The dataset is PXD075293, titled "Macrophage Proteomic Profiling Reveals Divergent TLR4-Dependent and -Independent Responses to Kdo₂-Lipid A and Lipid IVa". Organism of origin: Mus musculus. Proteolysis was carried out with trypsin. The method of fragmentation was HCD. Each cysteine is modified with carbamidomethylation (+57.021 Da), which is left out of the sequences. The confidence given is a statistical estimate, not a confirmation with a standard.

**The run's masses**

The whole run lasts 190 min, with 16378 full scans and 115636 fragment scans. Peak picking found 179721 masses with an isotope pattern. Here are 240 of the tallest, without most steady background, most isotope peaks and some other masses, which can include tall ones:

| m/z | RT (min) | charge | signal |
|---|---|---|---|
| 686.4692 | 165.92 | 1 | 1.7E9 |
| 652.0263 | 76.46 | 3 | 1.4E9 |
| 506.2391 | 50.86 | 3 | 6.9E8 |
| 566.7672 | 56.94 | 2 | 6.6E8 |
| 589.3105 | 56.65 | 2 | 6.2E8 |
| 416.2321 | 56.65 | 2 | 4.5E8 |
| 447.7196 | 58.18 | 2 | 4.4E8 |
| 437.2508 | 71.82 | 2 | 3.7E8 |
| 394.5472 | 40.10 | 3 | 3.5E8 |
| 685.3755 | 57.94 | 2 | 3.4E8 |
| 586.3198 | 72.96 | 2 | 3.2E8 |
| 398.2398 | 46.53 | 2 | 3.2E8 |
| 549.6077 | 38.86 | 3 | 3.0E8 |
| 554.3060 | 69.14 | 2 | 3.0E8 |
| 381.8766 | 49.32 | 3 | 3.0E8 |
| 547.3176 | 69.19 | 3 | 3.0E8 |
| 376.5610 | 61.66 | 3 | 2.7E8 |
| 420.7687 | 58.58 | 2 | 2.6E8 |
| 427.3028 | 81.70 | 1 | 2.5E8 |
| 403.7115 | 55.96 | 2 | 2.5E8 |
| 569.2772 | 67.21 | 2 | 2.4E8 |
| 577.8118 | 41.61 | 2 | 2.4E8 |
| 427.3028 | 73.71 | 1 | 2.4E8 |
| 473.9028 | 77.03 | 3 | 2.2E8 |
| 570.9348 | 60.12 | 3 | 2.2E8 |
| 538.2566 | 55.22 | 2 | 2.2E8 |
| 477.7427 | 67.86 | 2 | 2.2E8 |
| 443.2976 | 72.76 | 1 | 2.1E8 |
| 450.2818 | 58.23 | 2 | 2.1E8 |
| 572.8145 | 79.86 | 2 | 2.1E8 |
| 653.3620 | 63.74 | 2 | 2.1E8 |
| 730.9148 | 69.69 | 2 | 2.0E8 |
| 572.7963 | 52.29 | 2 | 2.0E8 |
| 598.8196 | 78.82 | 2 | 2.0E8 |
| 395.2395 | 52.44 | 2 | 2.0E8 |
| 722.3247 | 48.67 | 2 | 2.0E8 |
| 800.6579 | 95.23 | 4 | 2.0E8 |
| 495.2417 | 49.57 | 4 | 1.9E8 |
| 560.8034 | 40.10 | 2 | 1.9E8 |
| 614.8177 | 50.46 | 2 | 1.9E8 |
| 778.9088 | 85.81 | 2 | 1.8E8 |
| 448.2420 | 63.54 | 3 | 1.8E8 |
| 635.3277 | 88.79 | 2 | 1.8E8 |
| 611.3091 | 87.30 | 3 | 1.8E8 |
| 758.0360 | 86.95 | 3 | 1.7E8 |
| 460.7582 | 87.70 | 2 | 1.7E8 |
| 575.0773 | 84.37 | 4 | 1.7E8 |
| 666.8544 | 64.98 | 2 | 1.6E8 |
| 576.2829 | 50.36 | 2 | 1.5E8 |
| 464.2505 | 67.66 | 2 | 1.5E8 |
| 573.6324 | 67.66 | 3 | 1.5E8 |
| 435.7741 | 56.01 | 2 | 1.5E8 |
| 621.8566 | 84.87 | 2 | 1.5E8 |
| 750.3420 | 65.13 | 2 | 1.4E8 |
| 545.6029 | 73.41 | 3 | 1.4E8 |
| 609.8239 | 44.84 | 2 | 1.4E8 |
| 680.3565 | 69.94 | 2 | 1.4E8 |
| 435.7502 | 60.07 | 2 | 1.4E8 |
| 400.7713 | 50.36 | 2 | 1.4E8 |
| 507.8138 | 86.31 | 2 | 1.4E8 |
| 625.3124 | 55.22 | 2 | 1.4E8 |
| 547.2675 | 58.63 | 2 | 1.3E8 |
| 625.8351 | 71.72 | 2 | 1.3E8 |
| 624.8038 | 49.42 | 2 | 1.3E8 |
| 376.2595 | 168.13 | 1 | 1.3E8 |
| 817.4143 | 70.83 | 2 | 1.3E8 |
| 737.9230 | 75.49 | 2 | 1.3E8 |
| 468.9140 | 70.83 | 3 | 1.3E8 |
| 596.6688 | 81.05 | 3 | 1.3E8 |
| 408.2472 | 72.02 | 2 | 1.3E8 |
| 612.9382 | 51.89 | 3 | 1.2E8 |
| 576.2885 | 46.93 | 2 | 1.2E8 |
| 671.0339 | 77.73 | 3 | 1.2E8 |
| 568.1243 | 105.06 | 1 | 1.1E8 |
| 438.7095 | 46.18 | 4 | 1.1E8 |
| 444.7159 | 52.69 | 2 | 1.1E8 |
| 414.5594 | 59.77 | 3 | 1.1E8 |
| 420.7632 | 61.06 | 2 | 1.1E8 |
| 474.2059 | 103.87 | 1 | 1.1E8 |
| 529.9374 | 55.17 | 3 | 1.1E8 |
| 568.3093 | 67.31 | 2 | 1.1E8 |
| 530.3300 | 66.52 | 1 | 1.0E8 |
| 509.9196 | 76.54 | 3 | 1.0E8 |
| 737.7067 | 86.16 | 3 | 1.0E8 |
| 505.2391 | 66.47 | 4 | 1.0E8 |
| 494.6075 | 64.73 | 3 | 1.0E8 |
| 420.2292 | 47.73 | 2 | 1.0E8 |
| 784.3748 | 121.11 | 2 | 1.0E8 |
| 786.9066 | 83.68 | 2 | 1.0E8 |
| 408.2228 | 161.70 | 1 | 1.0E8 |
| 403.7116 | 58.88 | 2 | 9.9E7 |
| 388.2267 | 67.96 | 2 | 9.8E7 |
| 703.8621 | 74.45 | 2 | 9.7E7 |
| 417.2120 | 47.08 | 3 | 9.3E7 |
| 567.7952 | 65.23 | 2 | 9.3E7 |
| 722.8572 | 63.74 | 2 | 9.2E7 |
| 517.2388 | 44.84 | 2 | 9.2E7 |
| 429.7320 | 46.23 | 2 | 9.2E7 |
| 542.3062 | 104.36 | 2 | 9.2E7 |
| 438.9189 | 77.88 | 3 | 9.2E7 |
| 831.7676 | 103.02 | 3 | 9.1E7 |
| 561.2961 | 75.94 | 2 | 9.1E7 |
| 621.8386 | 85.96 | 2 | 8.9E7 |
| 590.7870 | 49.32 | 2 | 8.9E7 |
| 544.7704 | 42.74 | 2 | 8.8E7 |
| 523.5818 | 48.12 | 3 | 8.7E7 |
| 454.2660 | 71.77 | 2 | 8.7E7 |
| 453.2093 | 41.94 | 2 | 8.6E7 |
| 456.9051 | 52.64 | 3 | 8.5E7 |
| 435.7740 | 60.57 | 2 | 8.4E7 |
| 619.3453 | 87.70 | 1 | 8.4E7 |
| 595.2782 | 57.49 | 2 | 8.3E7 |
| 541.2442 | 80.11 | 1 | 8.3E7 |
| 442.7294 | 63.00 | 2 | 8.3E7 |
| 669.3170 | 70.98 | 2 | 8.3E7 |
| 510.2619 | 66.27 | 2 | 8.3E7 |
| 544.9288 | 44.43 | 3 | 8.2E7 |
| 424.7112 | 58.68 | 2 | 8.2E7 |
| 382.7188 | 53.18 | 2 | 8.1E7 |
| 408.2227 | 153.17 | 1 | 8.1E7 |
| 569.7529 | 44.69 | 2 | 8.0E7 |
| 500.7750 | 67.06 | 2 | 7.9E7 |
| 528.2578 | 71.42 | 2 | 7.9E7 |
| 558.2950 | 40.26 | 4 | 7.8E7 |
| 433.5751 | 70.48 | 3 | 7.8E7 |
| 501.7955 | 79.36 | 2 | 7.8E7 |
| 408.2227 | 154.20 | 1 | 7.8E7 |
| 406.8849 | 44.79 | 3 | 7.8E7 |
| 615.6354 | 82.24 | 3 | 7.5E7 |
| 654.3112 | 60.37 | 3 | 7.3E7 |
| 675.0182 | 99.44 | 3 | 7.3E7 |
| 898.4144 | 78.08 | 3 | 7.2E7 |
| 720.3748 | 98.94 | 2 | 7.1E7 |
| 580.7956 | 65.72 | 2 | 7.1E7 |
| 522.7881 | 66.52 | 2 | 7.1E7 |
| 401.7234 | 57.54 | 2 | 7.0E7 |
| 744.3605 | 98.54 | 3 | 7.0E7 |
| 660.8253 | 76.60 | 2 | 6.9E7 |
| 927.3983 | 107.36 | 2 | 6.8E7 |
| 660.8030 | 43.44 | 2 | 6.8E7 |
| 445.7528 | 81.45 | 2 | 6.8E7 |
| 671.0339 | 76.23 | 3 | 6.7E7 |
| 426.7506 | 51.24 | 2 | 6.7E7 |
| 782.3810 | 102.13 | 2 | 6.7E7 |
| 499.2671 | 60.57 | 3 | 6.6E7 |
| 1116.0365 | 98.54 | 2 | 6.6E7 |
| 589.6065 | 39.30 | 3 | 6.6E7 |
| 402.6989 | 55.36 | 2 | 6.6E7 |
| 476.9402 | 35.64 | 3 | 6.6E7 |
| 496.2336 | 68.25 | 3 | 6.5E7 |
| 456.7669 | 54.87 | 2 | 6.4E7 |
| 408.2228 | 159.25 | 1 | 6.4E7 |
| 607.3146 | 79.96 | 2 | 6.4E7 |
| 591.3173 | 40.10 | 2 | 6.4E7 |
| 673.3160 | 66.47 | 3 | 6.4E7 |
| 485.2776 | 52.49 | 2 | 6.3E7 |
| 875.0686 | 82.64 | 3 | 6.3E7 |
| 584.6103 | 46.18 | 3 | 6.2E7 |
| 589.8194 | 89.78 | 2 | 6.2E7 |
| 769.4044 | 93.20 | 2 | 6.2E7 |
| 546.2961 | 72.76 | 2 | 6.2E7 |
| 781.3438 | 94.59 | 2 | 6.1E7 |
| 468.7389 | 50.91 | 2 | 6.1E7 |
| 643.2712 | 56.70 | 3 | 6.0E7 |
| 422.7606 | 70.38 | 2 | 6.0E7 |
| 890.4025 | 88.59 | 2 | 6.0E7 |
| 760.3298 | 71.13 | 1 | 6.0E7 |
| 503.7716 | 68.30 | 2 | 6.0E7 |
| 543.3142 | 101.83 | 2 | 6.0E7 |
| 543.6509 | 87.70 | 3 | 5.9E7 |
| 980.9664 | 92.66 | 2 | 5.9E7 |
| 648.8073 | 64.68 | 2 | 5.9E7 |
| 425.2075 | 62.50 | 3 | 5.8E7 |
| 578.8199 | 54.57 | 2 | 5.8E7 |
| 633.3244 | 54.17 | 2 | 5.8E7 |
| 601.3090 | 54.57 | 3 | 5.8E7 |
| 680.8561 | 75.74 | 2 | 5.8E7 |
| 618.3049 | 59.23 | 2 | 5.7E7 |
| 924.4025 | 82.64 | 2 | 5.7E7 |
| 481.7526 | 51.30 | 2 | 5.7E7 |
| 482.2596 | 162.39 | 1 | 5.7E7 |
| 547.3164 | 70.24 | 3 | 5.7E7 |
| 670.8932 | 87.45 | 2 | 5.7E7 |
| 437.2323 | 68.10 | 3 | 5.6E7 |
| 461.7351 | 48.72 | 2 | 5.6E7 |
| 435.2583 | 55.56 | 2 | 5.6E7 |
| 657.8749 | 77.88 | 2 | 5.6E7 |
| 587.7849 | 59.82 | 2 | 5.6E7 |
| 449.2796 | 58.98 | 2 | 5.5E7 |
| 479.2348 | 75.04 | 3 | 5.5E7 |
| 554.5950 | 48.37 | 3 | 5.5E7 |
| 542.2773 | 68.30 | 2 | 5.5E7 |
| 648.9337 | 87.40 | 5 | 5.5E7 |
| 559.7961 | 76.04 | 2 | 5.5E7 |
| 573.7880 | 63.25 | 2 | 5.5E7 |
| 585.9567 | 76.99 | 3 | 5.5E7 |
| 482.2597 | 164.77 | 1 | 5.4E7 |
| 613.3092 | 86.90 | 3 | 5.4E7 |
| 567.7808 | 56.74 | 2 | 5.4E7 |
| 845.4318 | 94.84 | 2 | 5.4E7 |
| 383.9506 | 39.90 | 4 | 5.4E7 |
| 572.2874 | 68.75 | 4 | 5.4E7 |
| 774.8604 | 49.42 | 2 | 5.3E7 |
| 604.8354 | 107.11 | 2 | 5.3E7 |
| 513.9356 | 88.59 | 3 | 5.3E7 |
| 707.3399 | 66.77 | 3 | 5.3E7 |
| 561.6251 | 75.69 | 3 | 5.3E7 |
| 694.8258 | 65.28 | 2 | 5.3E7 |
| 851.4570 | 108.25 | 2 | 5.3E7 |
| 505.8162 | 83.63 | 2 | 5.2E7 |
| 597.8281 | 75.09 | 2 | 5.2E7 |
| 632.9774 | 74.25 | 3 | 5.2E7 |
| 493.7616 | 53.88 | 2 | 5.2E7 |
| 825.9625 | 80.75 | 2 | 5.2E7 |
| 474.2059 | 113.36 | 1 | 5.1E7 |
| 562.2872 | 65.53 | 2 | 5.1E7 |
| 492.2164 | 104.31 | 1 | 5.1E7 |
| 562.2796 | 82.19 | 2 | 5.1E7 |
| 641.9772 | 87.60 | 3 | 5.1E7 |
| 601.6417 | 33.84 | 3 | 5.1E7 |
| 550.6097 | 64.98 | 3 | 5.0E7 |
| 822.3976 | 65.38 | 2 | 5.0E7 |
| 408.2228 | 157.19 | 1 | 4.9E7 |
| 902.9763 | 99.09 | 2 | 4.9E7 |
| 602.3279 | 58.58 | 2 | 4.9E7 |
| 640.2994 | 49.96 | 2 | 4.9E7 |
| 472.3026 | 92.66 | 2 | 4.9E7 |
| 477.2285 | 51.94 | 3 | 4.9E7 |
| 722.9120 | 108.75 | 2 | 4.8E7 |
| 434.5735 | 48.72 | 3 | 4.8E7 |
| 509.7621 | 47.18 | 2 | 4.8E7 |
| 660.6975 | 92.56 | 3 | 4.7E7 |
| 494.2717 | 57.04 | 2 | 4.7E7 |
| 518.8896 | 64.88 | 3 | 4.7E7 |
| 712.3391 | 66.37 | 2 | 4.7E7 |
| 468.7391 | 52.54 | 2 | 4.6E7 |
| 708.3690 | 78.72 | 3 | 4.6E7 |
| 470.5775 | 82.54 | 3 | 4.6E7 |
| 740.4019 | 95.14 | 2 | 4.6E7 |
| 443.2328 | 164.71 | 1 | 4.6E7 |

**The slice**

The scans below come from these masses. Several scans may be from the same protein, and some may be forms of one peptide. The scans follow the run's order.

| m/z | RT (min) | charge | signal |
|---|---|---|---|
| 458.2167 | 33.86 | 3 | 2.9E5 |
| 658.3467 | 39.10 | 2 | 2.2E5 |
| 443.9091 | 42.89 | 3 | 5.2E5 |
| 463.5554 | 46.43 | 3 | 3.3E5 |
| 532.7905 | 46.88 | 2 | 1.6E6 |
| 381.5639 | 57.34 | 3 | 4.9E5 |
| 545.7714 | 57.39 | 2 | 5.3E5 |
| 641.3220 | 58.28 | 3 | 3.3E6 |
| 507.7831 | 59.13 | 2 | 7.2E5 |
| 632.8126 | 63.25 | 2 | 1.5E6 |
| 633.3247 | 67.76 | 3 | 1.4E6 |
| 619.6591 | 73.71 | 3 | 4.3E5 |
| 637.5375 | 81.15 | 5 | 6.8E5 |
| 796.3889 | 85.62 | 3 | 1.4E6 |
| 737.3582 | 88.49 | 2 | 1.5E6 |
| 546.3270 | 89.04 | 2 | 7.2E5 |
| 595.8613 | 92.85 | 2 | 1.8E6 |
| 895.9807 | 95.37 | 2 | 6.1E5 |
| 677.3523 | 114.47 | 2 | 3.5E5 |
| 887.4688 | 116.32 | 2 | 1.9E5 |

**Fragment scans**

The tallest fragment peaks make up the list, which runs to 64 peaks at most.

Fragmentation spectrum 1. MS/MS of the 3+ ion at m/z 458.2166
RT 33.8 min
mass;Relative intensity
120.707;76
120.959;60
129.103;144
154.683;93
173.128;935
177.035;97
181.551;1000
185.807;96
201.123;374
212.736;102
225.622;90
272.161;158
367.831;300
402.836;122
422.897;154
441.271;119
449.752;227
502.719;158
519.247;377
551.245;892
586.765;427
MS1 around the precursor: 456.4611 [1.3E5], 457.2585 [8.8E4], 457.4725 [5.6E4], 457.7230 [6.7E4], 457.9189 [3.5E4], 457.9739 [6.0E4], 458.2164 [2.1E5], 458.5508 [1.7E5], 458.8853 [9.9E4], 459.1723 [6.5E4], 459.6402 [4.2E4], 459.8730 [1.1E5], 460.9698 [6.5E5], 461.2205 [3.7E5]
Putative peptide: SLAPGECHQVM[Oxidation]K
P(correct): 90%
Next best: none close
Peak identities: 129.10 (y1-H2O); 173.13 (a2); 201.12 (b2); 272.16 (b3); 367.83 (y9+++); 502.72 (y8++); 519.25 (y9-CH4SO++); 551.25 (y9++); 586.77 (y10++)

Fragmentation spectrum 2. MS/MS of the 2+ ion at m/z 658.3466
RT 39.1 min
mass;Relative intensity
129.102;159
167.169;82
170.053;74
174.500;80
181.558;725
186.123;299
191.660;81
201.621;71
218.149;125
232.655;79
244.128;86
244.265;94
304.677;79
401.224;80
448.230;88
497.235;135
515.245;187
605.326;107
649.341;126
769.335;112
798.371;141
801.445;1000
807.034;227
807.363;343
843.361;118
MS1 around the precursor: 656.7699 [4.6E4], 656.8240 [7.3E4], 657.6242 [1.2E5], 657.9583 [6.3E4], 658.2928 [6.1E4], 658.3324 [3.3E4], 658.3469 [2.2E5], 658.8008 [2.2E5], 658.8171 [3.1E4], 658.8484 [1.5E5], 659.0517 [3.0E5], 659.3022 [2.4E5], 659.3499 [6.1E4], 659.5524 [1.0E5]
Putative peptide: LANSEPVGTQTAK
P(correct): 80%
Next best: something unlisted (20%)
Peak identities: 129.10 (y1-H2O); 218.15 (y2); 401.22 (y8++); 497.24 (b5-H2O); 515.25 (b5); 605.33 (y6); 649.34 (parent-H2O++); 801.45 (y8)

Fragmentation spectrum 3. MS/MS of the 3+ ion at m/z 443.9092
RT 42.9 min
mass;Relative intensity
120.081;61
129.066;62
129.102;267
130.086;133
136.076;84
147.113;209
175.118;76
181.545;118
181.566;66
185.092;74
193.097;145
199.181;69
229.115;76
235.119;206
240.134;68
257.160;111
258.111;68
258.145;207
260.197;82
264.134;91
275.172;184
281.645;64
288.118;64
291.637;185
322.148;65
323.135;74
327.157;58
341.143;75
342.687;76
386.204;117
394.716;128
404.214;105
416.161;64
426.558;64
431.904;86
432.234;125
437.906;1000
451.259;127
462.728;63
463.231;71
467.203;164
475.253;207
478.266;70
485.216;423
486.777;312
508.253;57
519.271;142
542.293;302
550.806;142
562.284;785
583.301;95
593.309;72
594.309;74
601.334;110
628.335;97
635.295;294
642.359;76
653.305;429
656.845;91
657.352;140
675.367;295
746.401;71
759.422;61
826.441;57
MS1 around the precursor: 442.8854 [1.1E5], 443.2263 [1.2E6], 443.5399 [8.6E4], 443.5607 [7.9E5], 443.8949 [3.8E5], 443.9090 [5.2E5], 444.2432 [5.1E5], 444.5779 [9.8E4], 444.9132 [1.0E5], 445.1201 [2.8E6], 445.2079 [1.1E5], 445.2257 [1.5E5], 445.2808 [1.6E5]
Putative peptide: QTQALRDELQK
P(correct): 95%
Next best: none close
Peak identities: 129.10 (y1-H2O); 130.09 (y1-NH3); 147.11 (y1); 257.16 (y2-H2O); 258.15 (y2-NH3); 275.17 (y2); 341.14 (b3-NH3); 386.20 (y6-NH3++); 394.72 (y6++); 437.91 (parent-H2O+++); 451.26 (y7++); 462.73 (b8-H2O++); 463.23 (b8-H2O++ M+1); 478.27 (y8-NH3++); 486.78 (y8++); 519.27 (b9-H2O++); 542.29 (b5); 550.81 (y9++); 583.30 (b10-H2O++); 601.33 (y10++)
Another precursor seems to contribute: PHSYPALSAEQK (3+), giving 235.12 (b2); 404.21 (y3); 475.25 (y4); 485.22 (b4); 562.28 (y5); 653.31 (b6); 675.37 (y6); 746.40 (y7)

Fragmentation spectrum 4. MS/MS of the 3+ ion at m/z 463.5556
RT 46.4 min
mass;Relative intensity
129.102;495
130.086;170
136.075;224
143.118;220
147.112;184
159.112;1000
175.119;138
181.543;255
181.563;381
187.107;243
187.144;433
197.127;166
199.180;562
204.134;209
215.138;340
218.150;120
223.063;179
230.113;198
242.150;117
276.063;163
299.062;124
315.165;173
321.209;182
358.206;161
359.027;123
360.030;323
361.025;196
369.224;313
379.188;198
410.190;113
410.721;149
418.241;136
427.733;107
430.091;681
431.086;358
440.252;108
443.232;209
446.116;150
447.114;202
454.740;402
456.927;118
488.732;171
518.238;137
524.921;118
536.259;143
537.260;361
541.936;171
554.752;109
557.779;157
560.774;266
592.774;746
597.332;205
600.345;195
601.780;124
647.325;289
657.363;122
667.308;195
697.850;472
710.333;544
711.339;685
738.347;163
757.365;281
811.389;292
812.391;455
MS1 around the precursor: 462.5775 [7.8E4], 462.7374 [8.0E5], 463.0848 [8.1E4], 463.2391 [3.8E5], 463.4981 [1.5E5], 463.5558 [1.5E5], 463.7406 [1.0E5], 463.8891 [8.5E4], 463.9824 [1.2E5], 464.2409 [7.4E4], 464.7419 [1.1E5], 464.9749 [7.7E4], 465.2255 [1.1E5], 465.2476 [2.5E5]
Putative peptide: SVEPTHAPFM[Oxidation]EK
P(correct): 99%
Next best: none close
Peak identities: 129.10 (y1-H2O); 130.09 (y1-NH3); 147.11 (y1); 159.11 (a2); 187.11 (b2); 488.73 (y8++); 537.26 (y9++); 592.77 (y10-H2O++); 601.78 (y10++); 667.31 (y5); 738.35 (y6)

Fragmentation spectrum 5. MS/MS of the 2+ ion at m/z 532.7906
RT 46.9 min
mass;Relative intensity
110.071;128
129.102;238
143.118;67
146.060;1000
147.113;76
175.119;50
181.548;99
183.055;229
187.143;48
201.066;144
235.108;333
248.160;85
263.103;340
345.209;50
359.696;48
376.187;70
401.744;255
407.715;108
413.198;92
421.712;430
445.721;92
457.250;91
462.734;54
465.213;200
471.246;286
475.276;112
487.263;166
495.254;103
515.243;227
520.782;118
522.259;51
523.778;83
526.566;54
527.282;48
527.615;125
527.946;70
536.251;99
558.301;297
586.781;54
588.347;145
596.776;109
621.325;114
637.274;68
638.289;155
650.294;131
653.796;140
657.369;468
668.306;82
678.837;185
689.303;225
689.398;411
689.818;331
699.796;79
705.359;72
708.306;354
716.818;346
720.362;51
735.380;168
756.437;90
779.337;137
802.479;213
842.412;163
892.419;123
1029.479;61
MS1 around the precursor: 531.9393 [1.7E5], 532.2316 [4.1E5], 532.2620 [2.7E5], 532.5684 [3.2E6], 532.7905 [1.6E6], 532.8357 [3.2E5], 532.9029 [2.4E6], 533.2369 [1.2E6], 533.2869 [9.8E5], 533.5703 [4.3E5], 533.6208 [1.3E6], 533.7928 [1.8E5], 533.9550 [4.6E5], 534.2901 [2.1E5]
Putative peptide: DFITSRPTK
P(correct): 99%
Next best: none close
Peak identities: 129.10 (y1-H2O); 147.11 (y1); 235.11 (a2); 248.16 (y2); 263.10 (b2); 345.21 (y3); 376.19 (b3); 401.74 (y7++); 475.28 (y8++); 588.35 (y5); 689.40 (y6); 720.36 (b6); 802.48 (y7)
Another precursor seems to contribute: KLDYGQHVVAGTPGR (3+), giving 175.12 (y1); 487.26 (y5); 558.30 (y6); 657.37 (y7); 705.36 (b6); 756.44 (y8); 842.41 (b7)

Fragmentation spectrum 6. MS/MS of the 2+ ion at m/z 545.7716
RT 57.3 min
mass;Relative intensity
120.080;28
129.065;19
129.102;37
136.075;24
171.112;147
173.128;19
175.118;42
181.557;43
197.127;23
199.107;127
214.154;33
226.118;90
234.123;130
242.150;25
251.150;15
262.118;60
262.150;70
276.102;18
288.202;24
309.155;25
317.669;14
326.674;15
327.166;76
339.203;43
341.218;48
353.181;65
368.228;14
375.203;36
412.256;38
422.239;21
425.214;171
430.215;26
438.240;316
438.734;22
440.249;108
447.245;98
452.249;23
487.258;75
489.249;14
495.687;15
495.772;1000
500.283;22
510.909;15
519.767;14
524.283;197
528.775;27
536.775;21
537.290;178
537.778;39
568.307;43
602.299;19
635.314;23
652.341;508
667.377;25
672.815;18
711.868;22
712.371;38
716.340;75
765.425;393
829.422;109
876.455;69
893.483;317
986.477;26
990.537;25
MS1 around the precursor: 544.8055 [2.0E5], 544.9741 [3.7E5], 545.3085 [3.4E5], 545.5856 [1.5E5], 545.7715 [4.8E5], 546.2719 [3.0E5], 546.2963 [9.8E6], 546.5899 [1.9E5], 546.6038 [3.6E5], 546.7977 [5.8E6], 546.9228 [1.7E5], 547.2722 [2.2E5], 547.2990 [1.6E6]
Putative peptide: NFINTCPPK
P(correct): 90%
Next best: none close
Peak identities: 120.08 (imm F); 129.10 (y1-H2O); 234.12 (a2); 262.12 (b2); 341.22 (y3); 375.20 (b3); 489.25 (b4); 602.30 (y5); 716.34 (y6); 829.42 (y7)

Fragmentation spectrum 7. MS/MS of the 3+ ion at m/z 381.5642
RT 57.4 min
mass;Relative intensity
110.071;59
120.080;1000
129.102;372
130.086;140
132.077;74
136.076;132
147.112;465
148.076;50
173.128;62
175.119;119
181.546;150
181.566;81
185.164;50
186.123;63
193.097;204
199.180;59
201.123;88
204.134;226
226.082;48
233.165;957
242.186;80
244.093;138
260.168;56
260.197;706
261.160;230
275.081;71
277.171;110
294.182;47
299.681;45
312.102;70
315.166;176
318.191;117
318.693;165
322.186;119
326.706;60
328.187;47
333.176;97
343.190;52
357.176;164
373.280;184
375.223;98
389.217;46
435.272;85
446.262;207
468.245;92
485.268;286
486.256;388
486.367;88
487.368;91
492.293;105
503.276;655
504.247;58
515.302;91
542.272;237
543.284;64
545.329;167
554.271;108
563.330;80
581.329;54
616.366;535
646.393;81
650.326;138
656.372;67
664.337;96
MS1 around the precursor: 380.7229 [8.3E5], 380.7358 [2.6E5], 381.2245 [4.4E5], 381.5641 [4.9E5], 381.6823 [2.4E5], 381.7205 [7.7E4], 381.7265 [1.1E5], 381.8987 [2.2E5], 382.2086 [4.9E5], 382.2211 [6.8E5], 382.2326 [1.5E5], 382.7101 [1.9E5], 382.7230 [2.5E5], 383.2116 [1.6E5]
Putative peptide: LKDIQVLEGK
P(correct): 95%
Next best: none close
Peak identities: 129.10 (y1-H2O); 130.09 (y1-NH3); 147.11 (y1); 186.12 (y2-H2O); 204.13 (y2); 242.19 (b2); 299.68 (b5++); 315.17 (y3-H2O); 333.18 (y3); 446.26 (y4); 515.30 (y9++); 545.33 (y5); 581.33 (b5-NH3)

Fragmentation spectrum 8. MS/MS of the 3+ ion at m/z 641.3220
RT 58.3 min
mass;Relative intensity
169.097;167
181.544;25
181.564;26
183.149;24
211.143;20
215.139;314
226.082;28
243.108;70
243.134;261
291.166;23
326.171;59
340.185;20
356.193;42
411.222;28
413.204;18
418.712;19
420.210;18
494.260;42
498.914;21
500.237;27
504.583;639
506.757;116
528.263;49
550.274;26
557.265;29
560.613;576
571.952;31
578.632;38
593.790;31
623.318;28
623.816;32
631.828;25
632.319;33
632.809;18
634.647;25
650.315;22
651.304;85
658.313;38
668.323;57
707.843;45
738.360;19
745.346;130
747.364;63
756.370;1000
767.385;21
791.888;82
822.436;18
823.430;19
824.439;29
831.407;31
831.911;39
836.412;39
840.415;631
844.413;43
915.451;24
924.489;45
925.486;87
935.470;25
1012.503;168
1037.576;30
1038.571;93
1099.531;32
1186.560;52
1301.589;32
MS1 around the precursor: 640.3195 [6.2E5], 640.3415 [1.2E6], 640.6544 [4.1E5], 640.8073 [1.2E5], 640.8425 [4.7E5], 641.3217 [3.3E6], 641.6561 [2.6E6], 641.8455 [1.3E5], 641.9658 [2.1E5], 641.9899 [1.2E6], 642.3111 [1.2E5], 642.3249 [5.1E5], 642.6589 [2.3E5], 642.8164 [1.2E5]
Putative peptide: LEPAPLDSSPAVSTHEGSK
P(correct): 99%
Next best: none close
Peak identities: 169.10 (internal-PA); 183.15 (internal-PL-CO); 211.14 (internal-PL); 215.14 (a2); 243.13 (b2); 291.17 (y3); 326.17 (internal-PLD); 340.19 (b3); 411.22 (b4); 413.20 (internal-PLDS); 420.21 (y4); 494.26 (internal-PAPLD); 500.24 (internal-PLDSS); 506.76 (y10++); 528.26 (y16+++); 550.27 (y11++); 557.27 (y5); 560.61 (y17+++); 593.79 (y12++); 651.30 (y13++); 658.31 (y6); 707.84 (y14++); 745.35 (y7); 747.36 (y15-H2O++); 756.37 (y15++); 791.89 (y16++); 823.43 (b8); 831.41 (y17-H2O++); 831.91 (y17-NH3++); 840.42 (y17++); 844.41 (y8); 915.45 (y9); 1012.50 (y10); 1099.53 (y11); 1186.56 (y12); 1301.59 (y13)

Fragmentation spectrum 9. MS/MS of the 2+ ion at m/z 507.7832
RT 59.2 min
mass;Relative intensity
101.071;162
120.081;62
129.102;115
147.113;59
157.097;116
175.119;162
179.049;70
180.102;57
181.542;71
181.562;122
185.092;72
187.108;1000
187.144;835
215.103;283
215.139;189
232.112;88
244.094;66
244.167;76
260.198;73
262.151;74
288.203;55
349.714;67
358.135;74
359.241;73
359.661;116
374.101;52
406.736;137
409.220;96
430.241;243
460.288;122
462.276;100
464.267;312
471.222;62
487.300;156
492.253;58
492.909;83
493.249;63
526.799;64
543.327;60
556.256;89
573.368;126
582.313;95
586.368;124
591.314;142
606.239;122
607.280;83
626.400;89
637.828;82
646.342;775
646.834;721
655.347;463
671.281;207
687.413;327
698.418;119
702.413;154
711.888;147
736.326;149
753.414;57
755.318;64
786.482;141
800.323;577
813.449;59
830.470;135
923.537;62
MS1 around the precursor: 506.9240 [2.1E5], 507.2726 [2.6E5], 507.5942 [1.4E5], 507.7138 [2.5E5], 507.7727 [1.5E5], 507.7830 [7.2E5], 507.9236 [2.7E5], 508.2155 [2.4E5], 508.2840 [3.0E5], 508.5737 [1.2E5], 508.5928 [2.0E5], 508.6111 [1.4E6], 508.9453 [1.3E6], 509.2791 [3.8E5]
Putative peptide: SPQELTALR
P(correct): 90%
Next best: none close
Peak identities: 101.07 (imm Q); 157.10 (a2); 175.12 (y1); 185.09 (b2); 288.20 (y2); 359.24 (y3); 406.74 (y7-H2O++); 460.29 (y4); 464.27 (y8++); 573.37 (y5); 702.41 (y6); 813.45 (y7-NH3); 830.47 (y7)

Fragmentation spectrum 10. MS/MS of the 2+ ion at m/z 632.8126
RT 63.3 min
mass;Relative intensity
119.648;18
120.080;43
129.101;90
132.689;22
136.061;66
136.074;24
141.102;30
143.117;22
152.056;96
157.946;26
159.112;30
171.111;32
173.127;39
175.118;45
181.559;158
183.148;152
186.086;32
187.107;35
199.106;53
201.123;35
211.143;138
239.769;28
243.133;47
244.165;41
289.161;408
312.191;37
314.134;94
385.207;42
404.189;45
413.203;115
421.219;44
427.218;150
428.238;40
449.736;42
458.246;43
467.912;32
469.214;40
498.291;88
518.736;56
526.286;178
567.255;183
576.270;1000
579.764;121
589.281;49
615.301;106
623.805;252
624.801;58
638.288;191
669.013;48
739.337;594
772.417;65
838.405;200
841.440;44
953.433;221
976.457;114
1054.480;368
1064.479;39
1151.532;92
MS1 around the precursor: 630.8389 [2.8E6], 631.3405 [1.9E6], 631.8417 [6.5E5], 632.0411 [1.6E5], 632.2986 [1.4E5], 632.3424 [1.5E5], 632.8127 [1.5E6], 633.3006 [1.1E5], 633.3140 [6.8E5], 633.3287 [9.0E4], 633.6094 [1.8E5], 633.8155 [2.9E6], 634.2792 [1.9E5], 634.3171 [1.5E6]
Putative peptide: LPTDVTAYDNR
P(correct): 99%
Next best: none close
Peak identities: 136.07 (imm Y); 171.11 (internal-PT-CO); 173.13 (internal-VT-CO); 175.12 (y1); 183.15 (a2); 199.11 (internal-PT); 201.12 (internal-VT); 211.14 (b2); 289.16 (y2); 312.19 (b3); 314.13 (internal-PTD); 404.19 (y3); 413.20 (internal-PTDV); 427.22 (b4); 498.29 (a5); 518.74 (y9-H2O++); 526.29 (b5); 567.26 (y4); 576.27 (y10++); 623.81 (parent-H2O++); 638.29 (y5); 739.34 (y6); 838.41 (y7); 953.43 (y8); 976.46 (b9); 1054.48 (y9); 1151.53 (y10)

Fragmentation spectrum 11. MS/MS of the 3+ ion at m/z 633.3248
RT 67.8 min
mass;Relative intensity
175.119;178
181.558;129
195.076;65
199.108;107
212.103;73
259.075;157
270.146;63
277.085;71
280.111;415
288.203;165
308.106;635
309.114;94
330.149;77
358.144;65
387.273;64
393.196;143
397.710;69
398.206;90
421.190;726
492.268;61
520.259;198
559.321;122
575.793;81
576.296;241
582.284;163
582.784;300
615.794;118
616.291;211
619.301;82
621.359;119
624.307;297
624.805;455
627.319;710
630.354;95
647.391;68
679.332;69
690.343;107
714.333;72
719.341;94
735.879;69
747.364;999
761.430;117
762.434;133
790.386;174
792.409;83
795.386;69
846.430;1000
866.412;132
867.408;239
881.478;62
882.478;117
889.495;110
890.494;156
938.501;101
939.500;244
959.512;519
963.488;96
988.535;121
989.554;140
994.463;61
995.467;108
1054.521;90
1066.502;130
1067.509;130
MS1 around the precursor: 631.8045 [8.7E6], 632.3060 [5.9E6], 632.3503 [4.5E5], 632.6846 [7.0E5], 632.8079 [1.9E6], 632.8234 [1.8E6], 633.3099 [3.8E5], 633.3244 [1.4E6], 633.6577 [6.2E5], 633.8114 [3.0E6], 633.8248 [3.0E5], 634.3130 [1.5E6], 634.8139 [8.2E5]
Putative peptide: QGELLRDPAQCAAIAER
P(correct): 90%
Next best: none close
Peak identities: 175.12 (y1); 397.71 (b7-H2O++); 398.21 (b7-NH3++); 559.32 (y5); 627.32 (parent-H2O+++); 630.35 (y6); 679.33 (y12++); 735.88 (y13++); 790.39 (y7); 792.41 (y14++); 795.39 (b7-NH3); 963.49 (b9-NH3)
Another precursor seems to contribute: CFIVGADNVGSK (2+), giving 308.11 (b2); 421.19 (b3); 520.26 (b4); 619.30 (y6); 690.34 (y7); 747.36 (y8); 846.43 (y9); 959.51 (y10)

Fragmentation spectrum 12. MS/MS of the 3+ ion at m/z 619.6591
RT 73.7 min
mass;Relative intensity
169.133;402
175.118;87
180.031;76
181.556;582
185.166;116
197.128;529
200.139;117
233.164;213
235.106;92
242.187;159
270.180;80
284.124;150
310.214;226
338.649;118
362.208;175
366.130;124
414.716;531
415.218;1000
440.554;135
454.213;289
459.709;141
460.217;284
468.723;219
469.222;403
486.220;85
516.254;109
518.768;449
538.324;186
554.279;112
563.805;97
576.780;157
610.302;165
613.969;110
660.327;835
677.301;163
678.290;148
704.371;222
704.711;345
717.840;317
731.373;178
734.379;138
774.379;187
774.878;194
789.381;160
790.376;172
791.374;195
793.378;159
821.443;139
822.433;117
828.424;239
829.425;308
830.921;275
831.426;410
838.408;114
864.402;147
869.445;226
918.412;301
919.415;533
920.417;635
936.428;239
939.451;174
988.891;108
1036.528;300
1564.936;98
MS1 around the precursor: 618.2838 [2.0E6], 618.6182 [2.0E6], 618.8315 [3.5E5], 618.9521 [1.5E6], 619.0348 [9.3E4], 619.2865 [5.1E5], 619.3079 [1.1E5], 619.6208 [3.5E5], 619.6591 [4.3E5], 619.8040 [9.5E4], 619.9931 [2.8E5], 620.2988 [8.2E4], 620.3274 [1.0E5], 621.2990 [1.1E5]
Putative peptide: PVILDPADPTGNLGHNAR
P(correct): 90%
Next best: none close
Peak identities: 169.13 (a2); 175.12 (y1); 197.13 (b2); 284.12 (internal-DPA); 310.21 (b3); 518.77 (y10++); 538.32 (b5); 554.28 (y5); 660.33 (y13++); 717.84 (y14++); 774.38 (y15++); 774.88 (y15++ M+1); 821.44 (b8); 830.92 (y16++); 831.43 (y16++ M+1); 1036.53 (y10)

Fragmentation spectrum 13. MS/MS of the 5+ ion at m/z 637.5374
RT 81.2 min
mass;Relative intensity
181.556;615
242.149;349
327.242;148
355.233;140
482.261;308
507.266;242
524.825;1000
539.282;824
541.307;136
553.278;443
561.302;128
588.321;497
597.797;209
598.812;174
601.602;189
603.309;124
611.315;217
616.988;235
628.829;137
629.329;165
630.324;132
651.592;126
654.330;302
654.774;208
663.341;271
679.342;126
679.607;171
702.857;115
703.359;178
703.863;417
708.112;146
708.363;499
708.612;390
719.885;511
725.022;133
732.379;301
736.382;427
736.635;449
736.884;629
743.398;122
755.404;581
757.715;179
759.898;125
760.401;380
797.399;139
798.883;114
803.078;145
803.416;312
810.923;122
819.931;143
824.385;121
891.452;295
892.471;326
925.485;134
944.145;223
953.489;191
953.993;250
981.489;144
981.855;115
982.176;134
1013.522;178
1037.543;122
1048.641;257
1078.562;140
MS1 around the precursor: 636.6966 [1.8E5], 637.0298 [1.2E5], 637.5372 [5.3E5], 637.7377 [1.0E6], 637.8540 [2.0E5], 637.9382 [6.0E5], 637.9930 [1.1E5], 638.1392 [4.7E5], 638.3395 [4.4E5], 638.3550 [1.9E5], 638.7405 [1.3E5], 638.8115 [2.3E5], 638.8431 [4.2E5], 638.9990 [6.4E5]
Putative peptide: AGILDLGHPIYQGPNQALEDNKGHLAVQSK
P(correct): 90%
Next best: none close
Peak identities: 242.15 (b3); 355.23 (b4); 541.31 (y10++); 616.99 (y17+++); 654.33 (y12-H2O++); 663.34 (y12++); 708.36 (b14-NH3++); 719.89 (y13++); 755.40 (y14++); 803.08 (y22+++); 803.42 (y22+++ M+1); 810.92 (y15-NH3++); 953.49 (y18++); 953.99 (y18++ M+1)

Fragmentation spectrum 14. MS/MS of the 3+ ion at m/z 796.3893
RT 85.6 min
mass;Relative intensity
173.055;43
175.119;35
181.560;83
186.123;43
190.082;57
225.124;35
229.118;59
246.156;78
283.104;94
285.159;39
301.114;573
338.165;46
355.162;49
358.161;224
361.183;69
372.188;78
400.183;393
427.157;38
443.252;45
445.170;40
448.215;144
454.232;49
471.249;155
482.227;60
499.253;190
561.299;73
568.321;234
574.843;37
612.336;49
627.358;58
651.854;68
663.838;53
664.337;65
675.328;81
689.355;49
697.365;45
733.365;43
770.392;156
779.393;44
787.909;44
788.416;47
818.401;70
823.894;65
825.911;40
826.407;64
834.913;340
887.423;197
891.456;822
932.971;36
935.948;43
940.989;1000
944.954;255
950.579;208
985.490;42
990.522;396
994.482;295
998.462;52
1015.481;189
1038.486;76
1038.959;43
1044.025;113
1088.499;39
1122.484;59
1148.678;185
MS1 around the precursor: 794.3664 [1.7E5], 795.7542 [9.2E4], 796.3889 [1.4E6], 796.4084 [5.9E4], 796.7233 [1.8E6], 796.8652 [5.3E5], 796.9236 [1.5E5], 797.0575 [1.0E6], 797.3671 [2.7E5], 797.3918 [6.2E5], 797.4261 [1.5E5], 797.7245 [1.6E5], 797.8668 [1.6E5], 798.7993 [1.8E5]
Putative peptide: DGQVVLENVSEDGKELP[Oxidation]GCLGR
P(correct): 35%
Next best: something unlisted (65%)
Peak identities: 173.06 (b2); 175.12 (y1); 283.10 (b3-H2O); 301.11 (b3); 338.17 (y6++); 372.19 (a4); 400.18 (b4); 482.23 (b5-NH3); 499.25 (b5); 612.34 (b6); 675.33 (y6); 788.42 (y7); 823.89 (y15++); 935.95 (y17-H2O++); 944.95 (y17++); 985.49 (y18-H2O++); 994.48 (y18++); 1044.03 (y19++)

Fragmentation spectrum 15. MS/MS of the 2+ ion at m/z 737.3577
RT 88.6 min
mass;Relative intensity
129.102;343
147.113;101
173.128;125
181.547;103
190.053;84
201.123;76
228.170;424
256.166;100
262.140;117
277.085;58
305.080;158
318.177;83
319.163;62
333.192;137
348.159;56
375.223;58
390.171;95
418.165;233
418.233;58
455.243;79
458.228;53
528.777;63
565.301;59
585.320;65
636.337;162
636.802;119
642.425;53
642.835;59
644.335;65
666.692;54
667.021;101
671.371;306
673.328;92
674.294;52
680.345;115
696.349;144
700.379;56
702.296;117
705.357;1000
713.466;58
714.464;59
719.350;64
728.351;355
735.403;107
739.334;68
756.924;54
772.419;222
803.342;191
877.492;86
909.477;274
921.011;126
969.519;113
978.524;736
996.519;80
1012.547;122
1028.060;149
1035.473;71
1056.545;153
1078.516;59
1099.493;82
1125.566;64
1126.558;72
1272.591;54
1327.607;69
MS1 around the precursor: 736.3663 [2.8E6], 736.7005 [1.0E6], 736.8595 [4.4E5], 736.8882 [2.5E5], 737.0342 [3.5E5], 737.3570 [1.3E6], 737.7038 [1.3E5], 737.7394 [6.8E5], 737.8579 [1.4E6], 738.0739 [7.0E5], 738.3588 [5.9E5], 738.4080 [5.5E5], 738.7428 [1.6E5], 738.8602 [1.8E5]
Putative peptide: [Acetyl]-M[Oxidation]DLFHTPAGALDK
P(correct): 99%
Next best: none close
Peak identities: 129.10 (y1-H2O); 147.11 (y1); 190.05 (b1); 262.14 (y2); 277.09 (a2); 305.08 (b2); 375.22 (y3); 390.17 (a3); 418.17 (b3); 455.24 (y9++); 528.78 (y10++); 585.32 (y11++); 642.84 (y12++); 671.37 (y7); 674.29 (a5); 702.30 (b5); 705.36 (parent-CH4SO++); 728.35 (parent-H2O++); 772.42 (y8); 803.34 (b6); 909.48 (y9); 1056.55 (y10); 1099.49 (b10); 1327.61 (b12)

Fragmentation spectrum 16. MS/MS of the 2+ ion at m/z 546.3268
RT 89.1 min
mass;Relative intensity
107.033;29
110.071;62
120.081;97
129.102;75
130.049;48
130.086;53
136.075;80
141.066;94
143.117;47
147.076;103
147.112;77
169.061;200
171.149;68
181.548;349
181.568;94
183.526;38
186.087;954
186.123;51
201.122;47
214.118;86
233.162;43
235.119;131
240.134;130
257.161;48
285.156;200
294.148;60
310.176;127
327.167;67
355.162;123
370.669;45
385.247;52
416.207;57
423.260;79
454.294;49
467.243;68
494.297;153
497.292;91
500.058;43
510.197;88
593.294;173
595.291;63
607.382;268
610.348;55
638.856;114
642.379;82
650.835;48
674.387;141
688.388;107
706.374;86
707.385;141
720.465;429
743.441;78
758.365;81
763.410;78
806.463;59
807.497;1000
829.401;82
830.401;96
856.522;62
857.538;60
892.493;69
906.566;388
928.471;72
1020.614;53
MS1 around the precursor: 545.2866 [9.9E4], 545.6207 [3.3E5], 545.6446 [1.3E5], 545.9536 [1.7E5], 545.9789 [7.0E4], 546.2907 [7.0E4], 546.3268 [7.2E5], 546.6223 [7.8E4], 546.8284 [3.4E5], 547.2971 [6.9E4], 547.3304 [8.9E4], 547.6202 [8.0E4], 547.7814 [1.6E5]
Putative peptide: ANVSLLALYK
P(correct): 99%
Next best: none close
Peak identities: 129.10 (y1-H2O); 130.09 (y1-NH3); 136.08 (imm Y); 147.11 (y1); 169.06 (b2-NH3); 186.09 (b2); 186.12 (internal-NV-CO); 201.12 (internal-SL); 214.12 (internal-NV); 257.16 (a3); 285.16 (b3); 310.18 (y2); 355.16 (b4-NH3); 385.25 (internal-SLLA); 423.26 (y3); 494.30 (y4); 607.38 (y5); 720.47 (y6); 807.50 (y7); 906.57 (y8); 1020.61 (y9)

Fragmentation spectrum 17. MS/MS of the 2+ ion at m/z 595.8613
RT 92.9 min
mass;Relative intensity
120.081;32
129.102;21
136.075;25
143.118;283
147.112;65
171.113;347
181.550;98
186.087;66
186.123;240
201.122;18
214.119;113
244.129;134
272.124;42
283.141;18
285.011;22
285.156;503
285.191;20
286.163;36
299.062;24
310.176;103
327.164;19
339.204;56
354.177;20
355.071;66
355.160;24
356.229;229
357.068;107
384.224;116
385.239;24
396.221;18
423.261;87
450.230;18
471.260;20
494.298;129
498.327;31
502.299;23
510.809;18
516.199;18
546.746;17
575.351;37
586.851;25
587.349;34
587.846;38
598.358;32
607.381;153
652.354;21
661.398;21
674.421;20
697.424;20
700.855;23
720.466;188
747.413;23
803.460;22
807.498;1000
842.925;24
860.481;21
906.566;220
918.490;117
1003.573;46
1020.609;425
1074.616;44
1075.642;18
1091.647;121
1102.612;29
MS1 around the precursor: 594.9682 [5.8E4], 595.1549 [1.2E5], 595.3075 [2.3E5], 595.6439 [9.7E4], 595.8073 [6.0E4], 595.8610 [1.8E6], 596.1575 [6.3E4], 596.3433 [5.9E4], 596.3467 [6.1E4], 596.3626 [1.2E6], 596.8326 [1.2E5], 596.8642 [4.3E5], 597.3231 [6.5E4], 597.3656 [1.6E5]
Compared with scan 16, this peptide measures about 99.07 Da heavier. The peaks in common include that scan's y2, y3, y4, y5, y6, y7, y8 and y9. Moved by the same mass: that scan's b2 to 285.16 (b3 here), b3 to 384.22 (b4 here).
Putative peptide: VANVSLLALYK
P(correct): 99%
Next best: none close
Peak identities: 129.10 (y1-H2O); 136.08 (imm Y); 143.12 (a2); 147.11 (y1); 171.11 (b2); 186.09 (internal-AN); 186.12 (internal-NV-CO); 201.12 (internal-SL); 214.12 (internal-NV); 285.16 (b3); 310.18 (y2); 356.23 (a4); 384.22 (b4); 423.26 (y3); 471.26 (b5); 494.30 (y4); 502.30 (y9-NH3++); 510.81 (y9++); 586.85 (parent-H2O++); 587.35 (parent-NH3++); 587.85 (parent-NH3++ M+1); 607.38 (y5); 697.42 (b7); 720.47 (y6); 807.50 (y7); 906.57 (y8); 1020.61 (y9); 1074.62 (y10-NH3); 1091.65 (y10)

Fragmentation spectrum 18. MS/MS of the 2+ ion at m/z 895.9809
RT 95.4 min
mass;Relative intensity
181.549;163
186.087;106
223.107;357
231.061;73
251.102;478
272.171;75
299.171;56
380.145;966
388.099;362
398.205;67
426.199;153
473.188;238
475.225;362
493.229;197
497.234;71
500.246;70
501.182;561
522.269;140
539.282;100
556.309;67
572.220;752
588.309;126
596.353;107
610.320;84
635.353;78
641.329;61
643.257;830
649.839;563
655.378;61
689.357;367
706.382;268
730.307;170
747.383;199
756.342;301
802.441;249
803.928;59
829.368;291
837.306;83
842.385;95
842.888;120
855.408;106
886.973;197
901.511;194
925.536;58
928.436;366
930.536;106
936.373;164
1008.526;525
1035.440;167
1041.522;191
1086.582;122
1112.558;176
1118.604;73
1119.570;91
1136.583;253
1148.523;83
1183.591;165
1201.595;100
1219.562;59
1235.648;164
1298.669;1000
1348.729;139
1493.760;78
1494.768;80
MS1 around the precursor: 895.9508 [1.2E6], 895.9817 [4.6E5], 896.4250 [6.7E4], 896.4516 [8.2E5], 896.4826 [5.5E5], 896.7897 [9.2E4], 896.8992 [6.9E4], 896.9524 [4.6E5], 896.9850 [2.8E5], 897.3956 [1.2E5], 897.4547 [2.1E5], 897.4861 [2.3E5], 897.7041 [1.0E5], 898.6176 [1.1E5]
Putative peptide: QASGVLVQPWEGPGLPR
P(correct): 90%
Next best: none close
Peak identities: 272.17 (y2); 426.20 (b5-NH3); 539.28 (b6-NH3); 556.31 (b6); 596.35 (y6); 655.38 (b7); 886.97 (parent-H2O++); 1008.53 (y9); 1136.58 (y10); 1235.65 (y11); 1348.73 (y12)

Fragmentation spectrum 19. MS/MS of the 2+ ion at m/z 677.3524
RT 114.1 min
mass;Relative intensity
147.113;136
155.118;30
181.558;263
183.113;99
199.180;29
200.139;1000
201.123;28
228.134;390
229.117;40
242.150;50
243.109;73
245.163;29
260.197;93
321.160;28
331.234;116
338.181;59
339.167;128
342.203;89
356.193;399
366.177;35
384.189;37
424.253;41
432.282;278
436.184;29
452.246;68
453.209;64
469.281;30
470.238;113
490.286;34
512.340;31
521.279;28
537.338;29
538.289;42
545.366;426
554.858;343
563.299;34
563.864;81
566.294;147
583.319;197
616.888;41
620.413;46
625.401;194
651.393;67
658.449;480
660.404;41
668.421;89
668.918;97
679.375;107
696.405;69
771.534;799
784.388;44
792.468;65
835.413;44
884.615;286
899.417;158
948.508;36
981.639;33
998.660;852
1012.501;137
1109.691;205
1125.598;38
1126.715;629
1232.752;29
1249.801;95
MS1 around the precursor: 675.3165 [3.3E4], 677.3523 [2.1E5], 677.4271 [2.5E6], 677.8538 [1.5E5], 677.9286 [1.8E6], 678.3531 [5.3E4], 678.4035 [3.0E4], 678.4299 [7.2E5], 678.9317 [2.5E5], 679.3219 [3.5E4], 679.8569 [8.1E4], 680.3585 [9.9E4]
Putative peptide: LDILDM[Oxidation]FTEIK
P(correct): 90%
Next best: none close
Peak identities: 147.11 (y1); 201.12 (a2); 229.12 (b2); 260.20 (y2); 342.20 (b3); 384.19 (y6-NH3++); 490.29 (y4); 563.30 (y9++); 784.39 (y6); 835.41 (y7-CH4SO); 899.42 (y7); 948.51 (y8-CH4SO); 1012.50 (y8); 1125.60 (y9)
Another precursor seems to contribute: NLQNLLILTAIK (2+), giving 228.13 (b2); 331.23 (y3); 356.19 (b3); 432.28 (y4); 470.24 (b4); 545.37 (y5); 583.32 (b5); 658.45 (y6); 696.41 (b6); 771.53 (y7); 884.62 (y8); 998.66 (y9); 1126.72 (y10)

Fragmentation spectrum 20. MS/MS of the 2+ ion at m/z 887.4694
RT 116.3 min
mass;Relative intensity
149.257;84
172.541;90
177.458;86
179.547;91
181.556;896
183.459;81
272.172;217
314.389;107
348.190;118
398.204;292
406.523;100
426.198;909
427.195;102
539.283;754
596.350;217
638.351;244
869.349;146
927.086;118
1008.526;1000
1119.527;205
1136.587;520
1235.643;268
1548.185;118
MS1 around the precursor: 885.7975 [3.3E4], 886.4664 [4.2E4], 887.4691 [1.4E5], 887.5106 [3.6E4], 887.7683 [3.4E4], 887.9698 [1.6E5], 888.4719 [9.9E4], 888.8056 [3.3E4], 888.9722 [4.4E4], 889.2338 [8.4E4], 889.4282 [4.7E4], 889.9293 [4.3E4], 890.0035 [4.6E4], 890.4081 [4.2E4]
Compared with scan 18, this peptide measures about 17.02 Da lighter. Recurring here: scan 18's y2, y6, y9, y10 and y11. Moved by the same mass: that scan's b6 to 539.28, b7 to 638.35.
Putative peptide: [Gln->pyro-Glu]-QASGVLVQPWEGPGLPR
P(correct): 90%
Next best: none close
Peak identities: 272.17 (y2); 398.20 (a5); 426.20 (b5); 539.28 (b6); 596.35 (y6); 638.35 (b7); 1008.53 (y9); 1136.59 (y10); 1235.64 (y11)

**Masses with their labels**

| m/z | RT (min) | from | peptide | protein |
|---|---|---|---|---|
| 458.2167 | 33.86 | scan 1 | SLAPGECHQVM[Oxidation]K | Macf1 |
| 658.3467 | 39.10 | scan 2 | LANSEPVGTQTAK (uncertain) | Macf1, if the peptide is right |
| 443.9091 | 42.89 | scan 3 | QTQALRDELQK | Macf1 |
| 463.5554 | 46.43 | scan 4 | SVEPTHAPFM[Oxidation]EK | Macf1 |
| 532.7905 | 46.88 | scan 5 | DFITSRPTK | Oas3 |
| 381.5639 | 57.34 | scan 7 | LKDIQVLEGK | Nudcd1 |
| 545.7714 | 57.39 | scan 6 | NFINTCPPK | Oas3 |
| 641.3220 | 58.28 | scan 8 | LEPAPLDSSPAVSTHEGSK | Renbp |
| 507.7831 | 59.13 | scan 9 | SPQELTALR | Macf1 |
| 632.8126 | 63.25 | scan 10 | LPTDVTAYDNR | Nudcd1 |
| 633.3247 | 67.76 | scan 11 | QGELLRDPAQCAAIAER | Nudcd1 |
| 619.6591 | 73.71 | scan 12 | PVILDPADPTGNLGHNAR | Oas3 |
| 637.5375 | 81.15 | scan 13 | AGILDLGHPIYQGPNQALEDNKGHLAVQSK | Oas3 |
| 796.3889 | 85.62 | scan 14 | DGQVVLENVSEDGKELP[Oxidation]GCLGR (only a guess) | Renbp, if the peptide is right |
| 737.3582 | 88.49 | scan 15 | [Acetyl]-M[Oxidation]DLFHTPAGALDK | Oas3 |
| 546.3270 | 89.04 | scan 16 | ANVSLLALYK | Rps23 |
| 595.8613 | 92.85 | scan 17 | VANVSLLALYK | Rps23 |
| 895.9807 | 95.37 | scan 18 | QASGVLVQPWEGPGLPR | Oas3 |
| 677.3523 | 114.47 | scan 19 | LDILDM[Oxidation]FTEIK | Adss2 |
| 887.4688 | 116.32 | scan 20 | [Gln->pyro-Glu]-QASGVLVQPWEGPGLPR | Oas3 |

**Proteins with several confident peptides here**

- Scans 1, 3, 4 and 9: 4 peptides of Microtubule-actin cross-linking factor 1, isoforms 1/2/3/4 (Macf1, Q9QXZ0). These scans cover residues 980-991, 3653-3661, 3838-3848 and 6904-6915 of its 7354 residues. Scan 2 may belong here too.
- Scans 5, 6, 12, 13, 15, 18 and 20: 6 peptides of 2'-5'-oligoadenylate synthase 3 (Oas3, Q8VI93). These scans cover residues 1-13, 329-375, 640-648, 984-992 and 1087-1104 of its 1138 residues.
- Scans 7, 10 and 11: 3 peptides of NudC domain-containing protein 1 (Nudcd1, Q6PIP5). These scans cover residues 103-113, 314-323 and 365-381 of its 582 residues.
- Scans 16 and 17: 2 peptides of Small ribosomal subunit protein uS12 (Rps23, P62267). These scans cover residues 125-135 of its 143 residues.